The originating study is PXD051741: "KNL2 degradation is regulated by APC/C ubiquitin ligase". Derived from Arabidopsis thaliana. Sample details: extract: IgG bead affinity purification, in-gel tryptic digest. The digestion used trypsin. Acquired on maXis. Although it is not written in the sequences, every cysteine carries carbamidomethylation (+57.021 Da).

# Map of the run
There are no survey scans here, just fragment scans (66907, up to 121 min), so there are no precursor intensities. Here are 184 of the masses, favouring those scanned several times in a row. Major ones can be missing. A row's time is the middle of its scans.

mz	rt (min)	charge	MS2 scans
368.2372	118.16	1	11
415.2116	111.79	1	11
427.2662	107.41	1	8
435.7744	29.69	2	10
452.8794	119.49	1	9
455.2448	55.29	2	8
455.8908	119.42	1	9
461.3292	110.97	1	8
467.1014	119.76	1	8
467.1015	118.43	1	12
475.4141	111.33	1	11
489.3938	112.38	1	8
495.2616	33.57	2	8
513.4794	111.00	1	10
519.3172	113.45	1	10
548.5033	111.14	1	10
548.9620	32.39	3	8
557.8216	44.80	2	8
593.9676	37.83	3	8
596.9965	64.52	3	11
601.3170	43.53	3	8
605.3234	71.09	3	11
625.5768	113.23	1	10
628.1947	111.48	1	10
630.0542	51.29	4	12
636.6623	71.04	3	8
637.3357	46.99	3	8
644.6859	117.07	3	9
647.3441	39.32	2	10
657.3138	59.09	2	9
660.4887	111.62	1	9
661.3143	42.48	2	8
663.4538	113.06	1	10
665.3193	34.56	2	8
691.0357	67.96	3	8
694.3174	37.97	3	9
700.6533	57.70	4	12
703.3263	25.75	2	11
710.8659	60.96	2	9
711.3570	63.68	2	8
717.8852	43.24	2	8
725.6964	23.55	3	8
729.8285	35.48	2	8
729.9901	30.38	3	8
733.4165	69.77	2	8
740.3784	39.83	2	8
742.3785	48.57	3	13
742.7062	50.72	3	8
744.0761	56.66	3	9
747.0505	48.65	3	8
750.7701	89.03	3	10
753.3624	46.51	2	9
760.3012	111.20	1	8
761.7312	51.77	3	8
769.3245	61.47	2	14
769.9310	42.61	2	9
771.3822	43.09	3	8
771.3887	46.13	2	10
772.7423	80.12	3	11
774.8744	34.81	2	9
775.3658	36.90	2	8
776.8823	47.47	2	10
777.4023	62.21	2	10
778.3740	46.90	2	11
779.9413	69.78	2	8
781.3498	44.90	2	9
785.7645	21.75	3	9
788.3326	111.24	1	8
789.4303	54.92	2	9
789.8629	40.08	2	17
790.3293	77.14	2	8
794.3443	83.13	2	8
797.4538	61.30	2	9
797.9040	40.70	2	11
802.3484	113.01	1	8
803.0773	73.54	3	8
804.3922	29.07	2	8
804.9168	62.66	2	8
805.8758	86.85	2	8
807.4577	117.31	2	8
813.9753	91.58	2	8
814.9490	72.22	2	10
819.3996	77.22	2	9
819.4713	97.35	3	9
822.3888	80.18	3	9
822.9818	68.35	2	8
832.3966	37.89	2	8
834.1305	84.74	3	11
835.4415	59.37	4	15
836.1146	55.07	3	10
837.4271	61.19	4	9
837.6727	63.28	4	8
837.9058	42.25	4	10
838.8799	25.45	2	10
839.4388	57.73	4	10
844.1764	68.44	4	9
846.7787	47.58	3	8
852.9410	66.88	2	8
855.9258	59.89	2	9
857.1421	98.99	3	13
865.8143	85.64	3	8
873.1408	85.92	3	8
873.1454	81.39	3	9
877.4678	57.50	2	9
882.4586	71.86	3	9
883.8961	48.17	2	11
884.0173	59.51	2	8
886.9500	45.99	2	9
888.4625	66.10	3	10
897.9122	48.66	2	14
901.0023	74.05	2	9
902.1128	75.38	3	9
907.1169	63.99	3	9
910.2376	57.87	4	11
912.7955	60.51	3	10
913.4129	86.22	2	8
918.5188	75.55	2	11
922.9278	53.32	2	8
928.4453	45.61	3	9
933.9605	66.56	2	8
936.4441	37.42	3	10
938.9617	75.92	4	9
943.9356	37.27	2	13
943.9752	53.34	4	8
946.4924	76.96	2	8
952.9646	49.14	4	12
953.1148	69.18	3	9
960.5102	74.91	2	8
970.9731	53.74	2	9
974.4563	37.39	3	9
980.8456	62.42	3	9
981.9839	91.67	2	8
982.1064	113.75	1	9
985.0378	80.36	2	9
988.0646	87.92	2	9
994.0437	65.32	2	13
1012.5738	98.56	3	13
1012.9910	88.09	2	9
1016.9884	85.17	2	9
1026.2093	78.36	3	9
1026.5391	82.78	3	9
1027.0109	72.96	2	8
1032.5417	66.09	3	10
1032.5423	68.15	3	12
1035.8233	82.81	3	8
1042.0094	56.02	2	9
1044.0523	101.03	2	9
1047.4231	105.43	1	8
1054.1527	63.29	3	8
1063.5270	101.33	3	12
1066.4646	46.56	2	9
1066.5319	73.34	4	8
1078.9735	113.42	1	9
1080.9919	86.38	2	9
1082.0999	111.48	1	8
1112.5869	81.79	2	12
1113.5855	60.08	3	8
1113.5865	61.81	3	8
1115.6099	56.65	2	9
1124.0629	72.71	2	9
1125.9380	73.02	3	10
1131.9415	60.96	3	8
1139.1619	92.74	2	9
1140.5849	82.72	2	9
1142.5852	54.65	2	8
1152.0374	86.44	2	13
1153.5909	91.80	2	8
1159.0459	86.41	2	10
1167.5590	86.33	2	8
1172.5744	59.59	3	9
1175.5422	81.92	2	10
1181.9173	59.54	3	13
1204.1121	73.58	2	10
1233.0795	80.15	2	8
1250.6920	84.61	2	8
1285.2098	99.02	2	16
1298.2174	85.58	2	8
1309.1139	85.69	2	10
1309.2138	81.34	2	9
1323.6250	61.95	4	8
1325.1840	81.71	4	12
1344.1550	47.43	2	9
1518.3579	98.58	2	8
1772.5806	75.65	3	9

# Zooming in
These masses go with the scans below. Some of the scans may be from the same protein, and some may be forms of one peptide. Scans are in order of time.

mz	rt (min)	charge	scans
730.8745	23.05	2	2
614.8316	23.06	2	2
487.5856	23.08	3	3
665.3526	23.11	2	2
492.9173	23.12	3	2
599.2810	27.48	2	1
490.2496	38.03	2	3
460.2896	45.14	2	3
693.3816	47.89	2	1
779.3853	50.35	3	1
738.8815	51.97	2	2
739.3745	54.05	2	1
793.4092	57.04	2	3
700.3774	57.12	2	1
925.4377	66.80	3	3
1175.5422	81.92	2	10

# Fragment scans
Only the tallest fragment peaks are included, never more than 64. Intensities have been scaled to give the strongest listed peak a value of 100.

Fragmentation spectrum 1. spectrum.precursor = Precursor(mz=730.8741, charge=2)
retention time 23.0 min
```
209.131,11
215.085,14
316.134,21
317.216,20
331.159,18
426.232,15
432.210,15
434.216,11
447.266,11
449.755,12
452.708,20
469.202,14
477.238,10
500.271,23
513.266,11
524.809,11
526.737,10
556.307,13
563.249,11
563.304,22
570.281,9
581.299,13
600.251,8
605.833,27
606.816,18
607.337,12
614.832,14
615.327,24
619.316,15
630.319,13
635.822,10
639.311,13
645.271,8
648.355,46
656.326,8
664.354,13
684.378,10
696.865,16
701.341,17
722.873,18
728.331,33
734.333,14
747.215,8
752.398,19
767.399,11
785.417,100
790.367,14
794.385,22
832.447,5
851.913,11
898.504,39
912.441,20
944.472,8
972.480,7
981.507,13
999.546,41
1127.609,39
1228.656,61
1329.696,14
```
Best hit: MTTGATIHTTEGLK (99%)
Matched peaks: 317.22 (y3 +GLK) | 648.36 (y6 +TTE) | 785.42 (y7 +H) | 898.50 (y8 +I) | 449.76 (y8++) | 999.55 (y9 +T) | 500.27 (y9++) | 1127.61 (y11 +GA) | 1228.66 (y12 +T) | 614.83 (y12++) | 1329.70 (y13 +T) | 563.25 (b6) | 767.40 (y7-H2O) | 605.83 (y12-H2O++) | 215.09 (b2-H2O) | 316.13 (b3-H2O) | 331.16 (int TTGA) | 469.20 (int HTTE)

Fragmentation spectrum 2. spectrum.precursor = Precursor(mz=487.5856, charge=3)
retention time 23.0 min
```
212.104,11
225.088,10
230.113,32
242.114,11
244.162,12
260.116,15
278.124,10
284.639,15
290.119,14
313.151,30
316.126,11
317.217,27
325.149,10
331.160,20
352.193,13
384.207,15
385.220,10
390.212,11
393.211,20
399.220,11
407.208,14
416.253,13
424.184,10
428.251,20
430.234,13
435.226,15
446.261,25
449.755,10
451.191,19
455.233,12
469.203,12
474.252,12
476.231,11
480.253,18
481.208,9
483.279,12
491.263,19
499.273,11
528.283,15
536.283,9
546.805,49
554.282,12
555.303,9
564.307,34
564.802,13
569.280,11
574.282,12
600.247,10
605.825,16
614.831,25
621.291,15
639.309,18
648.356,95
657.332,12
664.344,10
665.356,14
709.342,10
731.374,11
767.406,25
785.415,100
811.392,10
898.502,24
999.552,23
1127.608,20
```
Same neutral mass as scan 1, in a different charge state and at about the same time. The peaks in common include scan 1's y3, y6, y7, y8, y8++, y9, y11 and y12++.
Best hit: MTTGATIHTTEGLK (99%)
Matched peaks: 317.22 (y3 +GLK) | 446.26 (y4 +E) | 648.36 (y6 +TT) | 785.42 (y7 +H) | 393.21 (y7++) | 898.50 (y8 +I) | 449.76 (y8++) | 999.55 (y9 +T) | 1127.61 (y11 +GA) | 564.31 (y11++) | 614.83 (y12++ +T) | 665.36 (y13++ +T) | 428.25 (y4-H2O) | 767.41 (y7-H2O) | 384.21 (y7-H2O++) | 555.30 (y11-H2O++) | 605.83 (y12-H2O++) | 212.10 (int TGA-H2O) | 230.11 (int TGA) | 331.16 (int TTGA) | 469.20 (int HTTE)

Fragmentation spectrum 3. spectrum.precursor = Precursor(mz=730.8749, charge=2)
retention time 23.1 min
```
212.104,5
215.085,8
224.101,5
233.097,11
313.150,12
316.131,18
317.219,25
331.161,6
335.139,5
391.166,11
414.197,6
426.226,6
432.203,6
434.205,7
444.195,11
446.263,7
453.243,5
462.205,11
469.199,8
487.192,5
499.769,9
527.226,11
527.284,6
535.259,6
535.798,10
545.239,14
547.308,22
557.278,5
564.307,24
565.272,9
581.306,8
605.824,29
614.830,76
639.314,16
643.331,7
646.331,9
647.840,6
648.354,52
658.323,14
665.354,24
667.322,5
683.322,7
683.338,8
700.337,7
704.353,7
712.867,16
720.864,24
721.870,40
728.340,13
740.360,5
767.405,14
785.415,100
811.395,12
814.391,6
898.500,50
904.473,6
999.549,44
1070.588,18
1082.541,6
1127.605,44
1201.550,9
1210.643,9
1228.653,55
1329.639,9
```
The same neutral mass as scan 2, at another charge and at about the same time. Shared peaks include that scan's y6, y7, y8, y9, y11, y11++, y12++ and y13++.
Best hit: MTTGATIHTTEGLK (99%)
Matched peaks: 317.22 (y3 +GLK) | 446.26 (y4 +E) | 547.31 (y5 +T) | 648.35 (y6 +T) | 785.42 (y7 +H) | 898.50 (y8 +I) | 999.55 (y9 +T) | 1070.59 (y10 +A) | 535.80 (y10++) | 1127.61 (y11 +G) | 564.31 (y11++) | 1228.65 (y12 +T) | 614.83 (y12++) | 665.35 (y13++ +T) | 233.10 (b2 +MT) | 391.17 (b4 +TG) | 462.21 (b5 +A) | 1201.55 (b12) | 767.41 (y7-H2O) | 527.28 (y10-NH3++) | 1210.64 (y12-H2O) | 605.82 (y12-H2O++) | 215.09 (b2-H2O) | 316.13 (b3-H2O) | 444.20 (b5-H2O) | 545.24 (b6-H2O) | 658.32 (b7-H2O) | 434.21 (a5) | 721.87 (p-H2O++) | 331.16 (int TTGA) | 453.24 (int TIHT)

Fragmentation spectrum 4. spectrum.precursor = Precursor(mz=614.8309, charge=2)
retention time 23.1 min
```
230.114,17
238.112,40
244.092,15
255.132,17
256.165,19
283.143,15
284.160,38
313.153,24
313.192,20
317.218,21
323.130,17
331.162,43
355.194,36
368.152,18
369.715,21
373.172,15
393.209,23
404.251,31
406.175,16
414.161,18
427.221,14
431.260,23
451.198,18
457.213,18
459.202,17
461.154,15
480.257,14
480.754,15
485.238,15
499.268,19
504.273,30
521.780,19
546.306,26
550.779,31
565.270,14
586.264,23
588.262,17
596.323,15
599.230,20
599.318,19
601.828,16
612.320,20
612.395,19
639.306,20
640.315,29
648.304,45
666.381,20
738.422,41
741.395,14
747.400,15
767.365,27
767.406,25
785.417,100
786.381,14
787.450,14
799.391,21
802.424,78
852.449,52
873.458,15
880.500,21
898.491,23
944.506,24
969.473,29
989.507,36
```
Best hit: TGATIHTTEGLK (40%); or something unlisted (60%)
Matched peaks: 317.22 (y3 +GLK) | 785.42 (y7) | 393.21 (y7++) | 898.49 (y8 +I) | 230.11 (b3 +TGA) | 331.16 (b4 +T) | 969.47 (b10) | 485.24 (b10++) | 767.41 (y7-H2O) | 880.50 (y8-H2O) | 313.15 (b4-H2O)

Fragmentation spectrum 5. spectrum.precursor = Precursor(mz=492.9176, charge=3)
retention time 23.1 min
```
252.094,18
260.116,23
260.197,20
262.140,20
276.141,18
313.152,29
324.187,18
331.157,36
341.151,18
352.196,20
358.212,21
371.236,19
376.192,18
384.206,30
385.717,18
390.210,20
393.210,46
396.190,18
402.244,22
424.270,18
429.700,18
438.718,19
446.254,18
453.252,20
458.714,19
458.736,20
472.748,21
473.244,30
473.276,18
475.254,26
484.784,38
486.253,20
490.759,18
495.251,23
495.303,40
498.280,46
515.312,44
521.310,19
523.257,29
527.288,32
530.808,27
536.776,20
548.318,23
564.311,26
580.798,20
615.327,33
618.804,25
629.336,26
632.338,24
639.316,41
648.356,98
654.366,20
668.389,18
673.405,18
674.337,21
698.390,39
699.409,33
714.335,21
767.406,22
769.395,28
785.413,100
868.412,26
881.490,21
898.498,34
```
Relative to scan 3, this peptide measures about 16.00 Da heavier. Shared peaks include scan 3's y6, y7, y8 and y11++.
Best hit: M(+15.99)TTGATIHTTEGLK (90%)
Matched peaks: 260.20 (y2 +LK) | 648.36 (y6) | 785.41 (y7 +H) | 393.21 (y7++) | 898.50 (y8 +I) | 564.31 (y11++ +GAT) | 767.41 (y7-H2O) | 384.21 (y7-H2O++) | 527.29 (y10-NH3++) | 352.20 (int TIH)

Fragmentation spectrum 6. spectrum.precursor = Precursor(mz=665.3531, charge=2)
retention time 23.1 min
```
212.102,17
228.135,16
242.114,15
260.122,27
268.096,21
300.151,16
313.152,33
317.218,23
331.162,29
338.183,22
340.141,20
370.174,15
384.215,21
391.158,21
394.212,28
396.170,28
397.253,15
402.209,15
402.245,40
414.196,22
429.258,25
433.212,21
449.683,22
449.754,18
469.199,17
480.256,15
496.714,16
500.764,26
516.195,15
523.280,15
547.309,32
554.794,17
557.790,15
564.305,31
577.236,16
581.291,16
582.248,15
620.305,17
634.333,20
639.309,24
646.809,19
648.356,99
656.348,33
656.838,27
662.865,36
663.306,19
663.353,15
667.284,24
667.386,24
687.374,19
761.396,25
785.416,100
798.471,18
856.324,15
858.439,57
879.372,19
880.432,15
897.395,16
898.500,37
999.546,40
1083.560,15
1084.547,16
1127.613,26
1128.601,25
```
Against scan 1, this peptide measures about 131.04 Da lighter. Shared peaks include that scan's y3, y6, y7, y8, y8++, y9 and y11.
Best hit: TTGATIHTTEGLK (99%)
Matched peaks: 317.22 (y3 +GLK) | 547.31 (y5 +TE) | 648.36 (y6 +T) | 785.42 (y7 +H) | 898.50 (y8 +I) | 449.75 (y8++) | 999.55 (y9 +T) | 1127.61 (y11 +GA) | 564.31 (y11++) | 260.12 (b3 +TTG) | 331.16 (b4 +A) | 242.11 (b3-H2O) | 313.15 (b4-H2O) | 414.20 (b5-H2O) | 656.35 (p-H2O++) | 656.84 (p-NH3++)

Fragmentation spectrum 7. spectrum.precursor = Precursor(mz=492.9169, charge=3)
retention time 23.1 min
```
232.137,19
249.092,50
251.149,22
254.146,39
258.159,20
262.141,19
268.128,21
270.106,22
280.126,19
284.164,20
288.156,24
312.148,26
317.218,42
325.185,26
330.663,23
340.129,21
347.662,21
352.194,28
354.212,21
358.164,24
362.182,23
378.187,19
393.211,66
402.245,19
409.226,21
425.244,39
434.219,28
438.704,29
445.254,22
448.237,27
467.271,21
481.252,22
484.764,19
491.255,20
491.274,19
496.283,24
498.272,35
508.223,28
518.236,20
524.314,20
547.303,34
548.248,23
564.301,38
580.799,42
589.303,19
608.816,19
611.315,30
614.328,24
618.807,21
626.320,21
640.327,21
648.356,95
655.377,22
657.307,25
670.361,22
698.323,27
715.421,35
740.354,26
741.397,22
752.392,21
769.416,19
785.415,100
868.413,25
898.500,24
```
The same precursor as scan 5 and at about the same time. Recurring here: that scan's y6, y7, y7++, y8 and y11++.
Best hit: M(+15.99)TTGATIHTTEGLK (99%)
Matched peaks: 317.22 (y3 +GLK) | 547.30 (y5 +TE) | 648.36 (y6 +T) | 785.42 (y7 +H) | 393.21 (y7++) | 898.50 (y8 +I) | 564.30 (y11++ +GAT) | 249.09 (b2 +M(+15.99)T) | 491.27 (y9-H2O++)

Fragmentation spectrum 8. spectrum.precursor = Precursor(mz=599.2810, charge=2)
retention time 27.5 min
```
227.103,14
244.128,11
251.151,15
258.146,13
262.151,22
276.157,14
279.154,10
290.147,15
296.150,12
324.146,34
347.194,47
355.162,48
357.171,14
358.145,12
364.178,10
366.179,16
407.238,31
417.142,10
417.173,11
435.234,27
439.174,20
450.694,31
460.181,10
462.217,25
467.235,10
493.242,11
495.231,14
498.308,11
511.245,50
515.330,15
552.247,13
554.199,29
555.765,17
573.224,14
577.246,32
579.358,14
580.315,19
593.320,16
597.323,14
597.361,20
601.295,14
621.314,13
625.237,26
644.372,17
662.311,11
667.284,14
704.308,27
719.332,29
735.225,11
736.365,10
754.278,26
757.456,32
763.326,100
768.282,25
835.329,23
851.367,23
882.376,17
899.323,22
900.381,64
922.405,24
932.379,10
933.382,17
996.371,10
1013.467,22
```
Best hit: SPLHWDDAEK (99%)
Matched peaks: 276.16 (y2 +EK) | 347.19 (y3 +A) | 462.22 (y4 +D) | 577.25 (y5 +D) | 763.33 (y6 +W) | 900.38 (y7 +H) | 450.69 (y7++) | 1013.47 (y8 +L) | 555.77 (y9++ +P) | 435.23 (b4) | 621.31 (b5 +W) | 851.37 (b7 +DD) | 922.41 (b8 +A) | 258.15 (y2-H2O) | 882.38 (y7-H2O) | 407.24 (a4) | 593.32 (a5) | 417.14 (int WDD) | 439.17 (int HWD) | 554.20 (int HWDD)

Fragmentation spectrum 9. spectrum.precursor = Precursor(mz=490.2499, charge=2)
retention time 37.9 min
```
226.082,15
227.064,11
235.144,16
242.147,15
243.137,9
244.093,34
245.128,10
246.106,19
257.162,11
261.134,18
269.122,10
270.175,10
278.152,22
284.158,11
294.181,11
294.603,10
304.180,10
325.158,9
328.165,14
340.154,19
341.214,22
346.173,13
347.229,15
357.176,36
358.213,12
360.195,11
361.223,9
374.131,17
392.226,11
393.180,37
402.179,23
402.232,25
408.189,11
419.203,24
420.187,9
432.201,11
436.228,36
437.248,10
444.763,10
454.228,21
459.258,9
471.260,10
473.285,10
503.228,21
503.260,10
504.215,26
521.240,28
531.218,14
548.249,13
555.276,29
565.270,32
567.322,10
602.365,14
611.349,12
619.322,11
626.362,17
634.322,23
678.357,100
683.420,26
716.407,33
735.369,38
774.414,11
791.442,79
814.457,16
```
Best hit: FPTIQDMK (99%)
Matched peaks: 278.15 (y2 +MK) | 393.18 (y3 +D) | 521.24 (y4 +Q) | 634.32 (y5 +I) | 735.37 (y6 +T) | 245.13 (b2 +FP) | 346.17 (b3 +T) | 459.26 (b4 +I) | 503.23 (y4-H2O) | 504.22 (y4-NH3) | 328.17 (b3-H2O)

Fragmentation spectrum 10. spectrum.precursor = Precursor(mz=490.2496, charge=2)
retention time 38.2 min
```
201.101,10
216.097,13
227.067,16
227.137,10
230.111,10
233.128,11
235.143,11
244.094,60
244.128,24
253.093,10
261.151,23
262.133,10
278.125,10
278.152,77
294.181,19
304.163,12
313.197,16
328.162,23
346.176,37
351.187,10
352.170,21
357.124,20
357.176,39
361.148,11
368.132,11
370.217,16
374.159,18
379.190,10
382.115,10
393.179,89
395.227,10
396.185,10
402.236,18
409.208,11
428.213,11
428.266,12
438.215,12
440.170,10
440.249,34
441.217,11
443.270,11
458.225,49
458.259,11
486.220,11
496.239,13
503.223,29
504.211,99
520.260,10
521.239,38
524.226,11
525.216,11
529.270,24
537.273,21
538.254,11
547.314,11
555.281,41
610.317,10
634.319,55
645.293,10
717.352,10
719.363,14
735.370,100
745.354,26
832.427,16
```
Same precursor as scan 9 and at about the same time. Shared peaks include scan 9's b3, y2, y3, y4, y5 and y6.
Best hit: FPTIQDMK (99%)
Matched peaks: 278.15 (y2 +MK) | 393.18 (y3 +D) | 521.24 (y4 +Q) | 634.32 (y5 +I) | 735.37 (y6 +T) | 832.43 (y7 +P) | 346.18 (b3 +FPT) | 503.22 (y4-H2O) | 504.21 (y4-NH3) | 717.35 (y6-H2O) | 328.16 (b3-H2O) | 357.18 (int IQD) | 440.25 (int PTIQ) | 458.23 (int TIQD) | 555.28 (int PTIQD)

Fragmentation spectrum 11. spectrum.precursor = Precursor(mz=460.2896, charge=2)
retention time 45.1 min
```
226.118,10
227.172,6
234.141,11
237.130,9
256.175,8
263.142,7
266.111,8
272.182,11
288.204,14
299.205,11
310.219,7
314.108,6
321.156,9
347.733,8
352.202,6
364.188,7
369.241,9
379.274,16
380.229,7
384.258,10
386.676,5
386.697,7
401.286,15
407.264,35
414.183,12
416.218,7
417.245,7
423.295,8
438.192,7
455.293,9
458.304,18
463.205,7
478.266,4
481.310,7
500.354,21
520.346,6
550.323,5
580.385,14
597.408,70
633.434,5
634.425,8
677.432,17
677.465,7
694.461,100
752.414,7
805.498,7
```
Best hit: PQPPVLIR (99%)
Matched peaks: 288.20 (y2 +IR) | 401.29 (y3 +L) | 500.35 (y4 +V) | 597.41 (y5 +P) | 299.21 (y5++) | 694.46 (y6 +P) | 347.73 (y6++) | 226.12 (b2 +PQ) | 384.26 (y3-NH3) | 580.39 (y5-NH3) | 677.43 (y6-NH3) | 805.50 (y7-NH3) | 407.26 (int PPVL) | 423.30 (int PVLI) | 520.35 (int PPVLI)

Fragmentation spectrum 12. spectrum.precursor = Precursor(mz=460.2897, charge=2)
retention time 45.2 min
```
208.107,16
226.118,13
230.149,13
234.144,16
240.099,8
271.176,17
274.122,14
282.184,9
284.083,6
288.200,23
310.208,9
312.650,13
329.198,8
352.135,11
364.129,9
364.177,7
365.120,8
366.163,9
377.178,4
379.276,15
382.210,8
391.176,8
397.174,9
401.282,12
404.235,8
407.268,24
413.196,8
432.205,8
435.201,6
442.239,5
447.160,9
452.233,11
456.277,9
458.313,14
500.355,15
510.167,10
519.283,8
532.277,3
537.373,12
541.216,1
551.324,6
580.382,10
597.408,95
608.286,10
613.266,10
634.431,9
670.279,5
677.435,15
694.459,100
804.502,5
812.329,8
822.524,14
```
The same precursor as scan 11 and at about the same time. The peaks in common include scan 11's b2, y2, y3, y4, y5 and y6.
Best hit: PQPPVLIR (99%)
Matched peaks: 288.20 (y2 +IR) | 401.28 (y3 +L) | 500.36 (y4 +V) | 597.41 (y5 +P) | 694.46 (y6 +P) | 822.52 (y7 +Q) | 226.12 (b2 +PQ) | 519.28 (b5 +PPV) | 271.18 (y2-NH3) | 580.38 (y5-NH3) | 677.44 (y6-NH3) | 208.11 (b2-H2O)

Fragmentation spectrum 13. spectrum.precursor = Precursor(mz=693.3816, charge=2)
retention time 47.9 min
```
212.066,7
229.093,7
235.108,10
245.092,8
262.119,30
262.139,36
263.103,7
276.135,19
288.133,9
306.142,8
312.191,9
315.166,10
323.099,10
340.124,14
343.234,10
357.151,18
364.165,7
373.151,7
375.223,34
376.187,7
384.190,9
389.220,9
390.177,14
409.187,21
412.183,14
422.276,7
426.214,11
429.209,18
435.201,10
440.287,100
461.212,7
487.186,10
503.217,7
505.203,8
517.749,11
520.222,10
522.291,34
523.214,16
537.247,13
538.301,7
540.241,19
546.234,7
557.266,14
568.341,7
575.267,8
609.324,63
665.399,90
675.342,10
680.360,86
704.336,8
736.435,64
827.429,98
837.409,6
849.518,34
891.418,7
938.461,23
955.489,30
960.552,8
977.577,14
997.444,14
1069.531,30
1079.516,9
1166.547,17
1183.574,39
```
Best hit: FNFQIAPGAPPVK (99%)
Matched peaks: 343.23 (y3 +PVK) | 440.29 (y4 +P) | 568.34 (y6 +GA) | 665.40 (y7 +P) | 736.44 (y8 +A) | 849.52 (y9 +I) | 977.58 (y10 +Q) | 262.12 (b2 +FN) | 409.19 (b3 +F) | 537.25 (b4 +Q) | 422.28 (y4-H2O) | 960.55 (y10-NH3) | 245.09 (b2-NH3) | 520.22 (b4-NH3) | 704.34 (b6-NH3) | 389.22 (int FQI) | 390.18 (int NFQ)
Another precursor seems to contribute: SLNNQFASFIDK, 2+, precursor 692.35. Ions: 262.14 (y2) | 315.17 (b3) | 375.22 (y3) | 429.21 (b4) | 522.29 (y4) | 557.27 (b5) | 609.32 (y5) | 680.36 (y6) | 827.43 (y7) | 955.49 (y8) | 1069.53 (y9) | 1183.57 (y10)

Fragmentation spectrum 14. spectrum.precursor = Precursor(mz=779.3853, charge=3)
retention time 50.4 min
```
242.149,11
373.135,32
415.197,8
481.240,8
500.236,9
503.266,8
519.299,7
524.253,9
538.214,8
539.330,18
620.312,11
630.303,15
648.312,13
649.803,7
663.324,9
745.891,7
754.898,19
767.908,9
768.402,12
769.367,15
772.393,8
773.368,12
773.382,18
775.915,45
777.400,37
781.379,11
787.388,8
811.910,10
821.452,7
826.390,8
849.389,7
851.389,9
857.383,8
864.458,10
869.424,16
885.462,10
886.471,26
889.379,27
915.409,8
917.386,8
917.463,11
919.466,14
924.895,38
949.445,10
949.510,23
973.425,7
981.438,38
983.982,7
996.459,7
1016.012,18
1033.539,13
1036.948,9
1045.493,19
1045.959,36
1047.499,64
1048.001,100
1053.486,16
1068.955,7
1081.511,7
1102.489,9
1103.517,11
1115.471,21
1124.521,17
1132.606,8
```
Best hit: LQEEVDSVIGDRFPTIQDM(+15.99)K (90%)
Matched peaks: 768.40 (y13++) | 811.91 (y14++ +S) | 869.42 (y15++ +D) | 1048.00 (y18++ +EEV) | 242.15 (b2 +LQ) | 500.24 (b4 +EE) | 1103.52 (y19-NH3++) | 773.38 (p-H2O+++)

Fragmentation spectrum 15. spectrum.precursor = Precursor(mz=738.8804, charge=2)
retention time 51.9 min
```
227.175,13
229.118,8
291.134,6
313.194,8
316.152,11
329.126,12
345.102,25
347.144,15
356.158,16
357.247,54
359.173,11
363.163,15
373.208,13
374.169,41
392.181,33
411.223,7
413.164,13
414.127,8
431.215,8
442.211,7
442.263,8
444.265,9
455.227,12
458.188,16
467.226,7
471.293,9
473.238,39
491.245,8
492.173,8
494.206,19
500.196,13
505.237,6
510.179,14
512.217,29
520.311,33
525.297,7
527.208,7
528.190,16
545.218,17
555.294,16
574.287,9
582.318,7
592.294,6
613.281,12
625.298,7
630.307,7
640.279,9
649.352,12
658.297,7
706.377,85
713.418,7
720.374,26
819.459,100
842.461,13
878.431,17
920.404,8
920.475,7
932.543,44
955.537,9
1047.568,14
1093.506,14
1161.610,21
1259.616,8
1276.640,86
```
Best hit: SIDNDILGEYPIK (99%)
Matched peaks: 357.25 (y3 +PIK) | 520.31 (y4 +Y) | 649.35 (y5 +E) | 706.38 (y6 +G) | 819.46 (y7 +L) | 932.54 (y8 +I) | 1047.57 (y9 +D) | 1161.61 (y10 +N) | 1276.64 (y11 +D) | 316.15 (b3 +SID) | 545.22 (b5 +ND) | 658.30 (b6 +I) | 1259.62 (y11-NH3) | 630.31 (y11-NH3++) | 413.16 (b4-NH3) | 527.21 (b5-H2O) | 528.19 (b5-NH3) | 227.18 (int IL) | 229.12 (int ID) | 345.10 (int DND) | 458.19 (int IDND)

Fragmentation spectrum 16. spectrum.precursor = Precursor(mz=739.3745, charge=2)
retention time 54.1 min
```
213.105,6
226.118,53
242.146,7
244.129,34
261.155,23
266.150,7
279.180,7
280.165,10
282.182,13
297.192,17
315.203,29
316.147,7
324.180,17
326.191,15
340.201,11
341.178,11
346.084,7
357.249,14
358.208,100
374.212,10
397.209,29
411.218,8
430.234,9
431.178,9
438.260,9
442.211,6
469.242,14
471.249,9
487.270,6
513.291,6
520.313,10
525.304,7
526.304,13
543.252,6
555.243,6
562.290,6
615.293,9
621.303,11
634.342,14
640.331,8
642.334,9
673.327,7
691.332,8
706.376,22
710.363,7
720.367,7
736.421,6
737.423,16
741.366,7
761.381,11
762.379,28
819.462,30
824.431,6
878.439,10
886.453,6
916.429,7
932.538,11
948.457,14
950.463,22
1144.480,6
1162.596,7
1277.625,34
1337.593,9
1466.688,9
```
Compared with scan 15, the neutral mass is about 0.99 Da heavier. The peaks in common include that scan's b3, y3, y4, y6, y7 and y8. Moved by the same mass: scan 15's y10 to 1162.60, y11 to 1277.63.
Best hit: SIDN(+0.98)DILGEYPIK (99%)
Matched peaks: 357.25 (y3 +PIK) | 520.31 (y4 +Y) | 706.38 (y6 +GE) | 819.46 (y7 +L) | 932.54 (y8 +I) | 1162.60 (y10 +N(+0.98)D) | 1277.63 (y11 +D) | 316.15 (b3 +SID) | 431.18 (b4 +N(+0.98))

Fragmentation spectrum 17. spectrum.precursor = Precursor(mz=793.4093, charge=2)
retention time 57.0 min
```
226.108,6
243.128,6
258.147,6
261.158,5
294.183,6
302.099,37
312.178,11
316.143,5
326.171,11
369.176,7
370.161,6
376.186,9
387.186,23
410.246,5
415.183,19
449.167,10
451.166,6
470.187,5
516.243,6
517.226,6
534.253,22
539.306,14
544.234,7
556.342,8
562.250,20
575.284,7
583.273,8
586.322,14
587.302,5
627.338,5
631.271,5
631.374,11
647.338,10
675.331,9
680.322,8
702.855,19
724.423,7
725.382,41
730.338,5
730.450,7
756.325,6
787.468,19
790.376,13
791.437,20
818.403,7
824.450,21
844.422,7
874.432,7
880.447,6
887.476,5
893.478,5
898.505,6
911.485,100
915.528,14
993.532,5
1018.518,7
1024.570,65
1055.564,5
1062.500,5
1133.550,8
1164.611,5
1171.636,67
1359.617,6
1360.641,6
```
Best hit: GEDIFISVWNLHR (99%)
Matched peaks: 312.18 (y2 +HR) | 539.31 (y4 +NL) | 725.38 (y5 +W) | 824.45 (y6 +V) | 911.49 (y7 +S) | 1024.57 (y8 +I) | 1171.64 (y9 +F) | 586.32 (y9++) | 302.10 (b3 +GED) | 415.18 (b4 +I) | 562.25 (b5 +F) | 675.33 (b6 +I) | 893.48 (y7-H2O) | 544.23 (b5-H2O) | 387.19 (a4) | 534.25 (a5) | 647.34 (a6) | 261.16 (int IF) | 376.19 (int DIF)

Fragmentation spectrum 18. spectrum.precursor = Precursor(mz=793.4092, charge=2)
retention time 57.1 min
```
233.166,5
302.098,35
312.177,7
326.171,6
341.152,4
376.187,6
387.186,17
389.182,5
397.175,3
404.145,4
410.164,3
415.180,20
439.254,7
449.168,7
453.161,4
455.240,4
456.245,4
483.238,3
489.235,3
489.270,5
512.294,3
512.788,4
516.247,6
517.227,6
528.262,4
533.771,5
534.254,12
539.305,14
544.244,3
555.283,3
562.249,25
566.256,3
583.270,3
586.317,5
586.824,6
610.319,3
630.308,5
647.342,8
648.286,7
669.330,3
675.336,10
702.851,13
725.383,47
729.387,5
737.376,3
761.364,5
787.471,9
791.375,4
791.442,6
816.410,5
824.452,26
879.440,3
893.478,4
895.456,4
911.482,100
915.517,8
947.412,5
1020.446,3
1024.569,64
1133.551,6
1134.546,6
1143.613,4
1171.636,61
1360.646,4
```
The same precursor as scan 17 and at about the same time. Shared peaks include scan 17's y2, y4, y5, y6, y7, y8, y9 and y9++.
Best hit: GEDIFISVWNLHR (99%)
Matched peaks: 312.18 (y2 +HR) | 539.31 (y4 +NL) | 725.38 (y5 +W) | 824.45 (y6 +V) | 911.48 (y7 +S) | 456.25 (y7++) | 1024.57 (y8 +I) | 512.79 (y8++) | 1171.64 (y9 +F) | 586.32 (y9++) | 302.10 (b3 +GED) | 415.18 (b4 +I) | 562.25 (b5 +F) | 675.34 (b6 +I) | 893.48 (y7-H2O) | 397.18 (b4-H2O) | 544.24 (b5-H2O) | 387.19 (a4) | 534.25 (a5) | 647.34 (a6) | 376.19 (int DIF) | 489.27 (int DIFI) | 586.82 (y9++ isotope)

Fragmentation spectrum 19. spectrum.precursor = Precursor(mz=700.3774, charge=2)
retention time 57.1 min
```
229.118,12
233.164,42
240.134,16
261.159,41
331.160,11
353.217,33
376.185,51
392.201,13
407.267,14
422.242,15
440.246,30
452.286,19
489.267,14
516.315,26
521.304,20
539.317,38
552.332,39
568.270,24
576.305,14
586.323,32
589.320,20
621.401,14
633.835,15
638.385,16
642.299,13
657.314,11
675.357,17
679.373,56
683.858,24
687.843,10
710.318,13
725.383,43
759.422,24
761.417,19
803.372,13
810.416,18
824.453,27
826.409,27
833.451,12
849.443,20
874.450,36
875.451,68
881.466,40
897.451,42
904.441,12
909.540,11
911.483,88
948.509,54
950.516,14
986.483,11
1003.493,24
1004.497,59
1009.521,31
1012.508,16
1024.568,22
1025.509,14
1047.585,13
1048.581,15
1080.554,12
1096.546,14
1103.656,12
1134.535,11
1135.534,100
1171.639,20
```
Compared with scan 18, the neutral mass is about 186.06 Da lighter. Recurring here: scan 18's y5, y6, y7, y8, y9 and y9++. Moved by the same mass: that scan's b4 to 229.12 (b2 here), b5 to 376.19 (b3 here), b6 to 489.27 (b4 here).
Best hit: DIFISVWNLHR (99%)
Matched peaks: 725.38 (y5) | 824.45 (y6 +V) | 911.48 (y7 +S) | 1024.57 (y8 +I) | 1171.64 (y9 +F) | 586.32 (y9++) | 229.12 (b2 +DI) | 376.19 (b3 +F) | 489.27 (b4 +I) | 576.31 (b5 +S)

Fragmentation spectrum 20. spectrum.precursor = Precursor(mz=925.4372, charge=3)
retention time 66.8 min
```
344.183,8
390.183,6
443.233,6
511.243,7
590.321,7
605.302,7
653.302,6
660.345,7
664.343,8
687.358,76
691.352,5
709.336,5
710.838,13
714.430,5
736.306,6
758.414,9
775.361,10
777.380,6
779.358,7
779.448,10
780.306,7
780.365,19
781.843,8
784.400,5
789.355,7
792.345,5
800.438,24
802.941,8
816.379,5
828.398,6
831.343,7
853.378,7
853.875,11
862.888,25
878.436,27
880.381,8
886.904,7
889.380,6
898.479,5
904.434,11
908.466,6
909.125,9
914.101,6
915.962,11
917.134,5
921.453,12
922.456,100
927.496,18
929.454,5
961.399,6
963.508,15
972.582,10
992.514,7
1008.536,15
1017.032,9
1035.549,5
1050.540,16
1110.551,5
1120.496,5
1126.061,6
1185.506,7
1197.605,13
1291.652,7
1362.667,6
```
Best hit: WPLDGPNPNETNQNFSYLPFGGGPR (90%)
Matched peaks: 443.23 (y5) | 687.36 (y7 +PF) | 344.18 (y7++) | 800.44 (y8 +L) | 963.51 (y9 +Y) | 1050.54 (y10 +S) | 1197.61 (y11 +F) | 777.38 (y14++ +NQN) | 780.37 (b7) | 1120.50 (b10 +PNE)

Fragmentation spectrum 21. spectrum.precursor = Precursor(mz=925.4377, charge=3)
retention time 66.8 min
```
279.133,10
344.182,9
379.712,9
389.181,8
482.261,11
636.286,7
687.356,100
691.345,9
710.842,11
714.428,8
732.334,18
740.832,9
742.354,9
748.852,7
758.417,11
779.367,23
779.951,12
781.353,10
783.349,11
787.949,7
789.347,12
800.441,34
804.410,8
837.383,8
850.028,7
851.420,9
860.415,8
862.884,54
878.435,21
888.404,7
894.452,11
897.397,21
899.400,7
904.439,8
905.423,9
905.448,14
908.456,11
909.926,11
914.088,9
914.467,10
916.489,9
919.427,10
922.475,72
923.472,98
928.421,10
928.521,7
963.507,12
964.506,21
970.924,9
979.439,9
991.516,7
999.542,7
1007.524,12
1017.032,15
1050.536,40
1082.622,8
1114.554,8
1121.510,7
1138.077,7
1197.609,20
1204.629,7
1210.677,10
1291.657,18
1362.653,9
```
Same precursor as scan 20 and at about the same time. Shared peaks include that scan's y7, y7++, y8, y9, y10 and y11.
Best hit: WPLDGPNPNETNQNFSYLPFGGGPR (60%); or something unlisted (40%)
Matched peaks: 687.36 (y7) | 344.18 (y7++) | 800.44 (y8 +L) | 963.51 (y9 +Y) | 482.26 (y9++) | 1050.54 (y10 +S) | 1197.61 (y11 +F) | 919.43 (p-H2O+++)

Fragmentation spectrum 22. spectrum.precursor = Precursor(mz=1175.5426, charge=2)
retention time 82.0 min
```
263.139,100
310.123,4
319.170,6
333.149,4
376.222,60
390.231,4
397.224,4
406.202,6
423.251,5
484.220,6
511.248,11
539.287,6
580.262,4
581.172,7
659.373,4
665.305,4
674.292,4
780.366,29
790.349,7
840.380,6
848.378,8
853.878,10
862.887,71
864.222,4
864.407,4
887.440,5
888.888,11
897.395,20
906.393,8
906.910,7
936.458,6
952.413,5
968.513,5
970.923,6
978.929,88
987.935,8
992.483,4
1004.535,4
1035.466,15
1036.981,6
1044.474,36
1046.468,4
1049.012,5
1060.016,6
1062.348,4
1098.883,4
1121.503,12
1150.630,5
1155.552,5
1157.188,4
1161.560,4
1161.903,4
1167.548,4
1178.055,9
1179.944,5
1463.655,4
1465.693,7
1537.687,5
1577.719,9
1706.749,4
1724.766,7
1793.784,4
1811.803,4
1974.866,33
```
Relative to scan 20, the neutral mass is about 424.22 Da lighter. The peaks in common include scan 20's b7. Moved by the same mass: that scan's y7 to 263.14 (y2 here), y8 to 376.22 (y3 here), y9 to 539.29 (y4 here).
Best hit: WPLDGPNPNETNQNFSYLPF (90%)
Matched peaks: 263.14 (y2 +PF) | 376.22 (y3 +L) | 539.29 (y4 +Y) | 887.44 (y7 +NFS) | 397.22 (b3 +WPL) | 780.37 (b7) | 1463.66 (b13) | 1577.72 (b14 +N) | 1724.77 (b15 +F) | 1811.80 (b16 +S) | 1974.87 (b17 +Y) | 1706.75 (b15-H2O) | 1793.78 (b16-H2O)

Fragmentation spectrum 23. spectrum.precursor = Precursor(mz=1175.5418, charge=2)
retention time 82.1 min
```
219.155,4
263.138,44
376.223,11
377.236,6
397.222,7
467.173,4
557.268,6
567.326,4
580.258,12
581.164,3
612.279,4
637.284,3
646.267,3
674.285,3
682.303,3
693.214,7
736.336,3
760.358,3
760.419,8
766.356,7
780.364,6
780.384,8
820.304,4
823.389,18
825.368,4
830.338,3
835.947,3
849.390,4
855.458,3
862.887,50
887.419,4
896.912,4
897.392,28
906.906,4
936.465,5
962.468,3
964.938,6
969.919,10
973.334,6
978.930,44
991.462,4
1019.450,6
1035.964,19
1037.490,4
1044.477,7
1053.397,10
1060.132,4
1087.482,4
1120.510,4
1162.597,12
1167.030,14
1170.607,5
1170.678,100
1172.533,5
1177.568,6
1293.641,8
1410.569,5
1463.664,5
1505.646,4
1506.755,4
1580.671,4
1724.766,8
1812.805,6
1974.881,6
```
The same precursor as scan 22 and at about the same time. The peaks in common include scan 22's b3, b7, b13, b15, b17, y2, y3 and y7.
Best hit: WPLDGPNPNETNQNFSYLPF (90%)
Matched peaks: 263.14 (y2 +PF) | 376.22 (y3 +L) | 887.42 (y7) | 397.22 (b3 +WPL) | 780.36 (b7) | 991.46 (b9 +PN) | 1120.51 (b10 +E) | 1463.66 (b13 +TNQ) | 1724.77 (b15 +NF) | 1974.88 (b17 +SY) | 1167.03 (p-NH3++)

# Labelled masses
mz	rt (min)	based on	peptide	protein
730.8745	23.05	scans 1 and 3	MTTGATIHTTEGLK	CYP97A3
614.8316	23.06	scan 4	TGATIHTTEGLK (only a guess)	CYP97A3, if the peptide is right
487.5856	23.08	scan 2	MTTGATIHTTEGLK	CYP97A3
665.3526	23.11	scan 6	TTGATIHTTEGLK	CYP97A3
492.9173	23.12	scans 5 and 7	M(+15.99)TTGATIHTTEGLK	CYP97A3
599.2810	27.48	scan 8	SPLHWDDAEK	CYP97A3
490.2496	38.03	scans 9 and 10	FPTIQDMK	CYP97A3
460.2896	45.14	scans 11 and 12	PQPPVLIR	CYP97A3
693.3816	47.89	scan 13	FNFQIAPGAPPVK	CYP97A3
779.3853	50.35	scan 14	LQEEVDSVIGDRFPTIQDM(+15.99)K	CYP97A3
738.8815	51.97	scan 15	SIDNDILGEYPIK	CYP97A3
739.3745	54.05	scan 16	SIDN(+0.98)DILGEYPIK	CYP97A3
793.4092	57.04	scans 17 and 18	GEDIFISVWNLHR	CYP97A3
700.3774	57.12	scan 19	DIFISVWNLHR	CYP97A3
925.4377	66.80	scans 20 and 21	WPLDGPNPNETNQNFSYLPFGGGPR	CYP97A3
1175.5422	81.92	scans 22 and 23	WPLDGPNPNETNQNFSYLPF	CYP97A3

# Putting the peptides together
- Scans 1, 2, 3, 5, 6, 7, 8, 9, 10, 11, 12, 13, 14, 15, 16, 17, 18, 19, 20, 22 and 23: 12 peptides of Protein LUTEIN DEFICIENT 5, chloroplastic (CYP97A3, Q93VK5). These scans cover residues 403-422, 439-446, 448-460, 462-484, 490-514 and 537-563 of its 595 residues. Scans 4 and 21 may belong here too.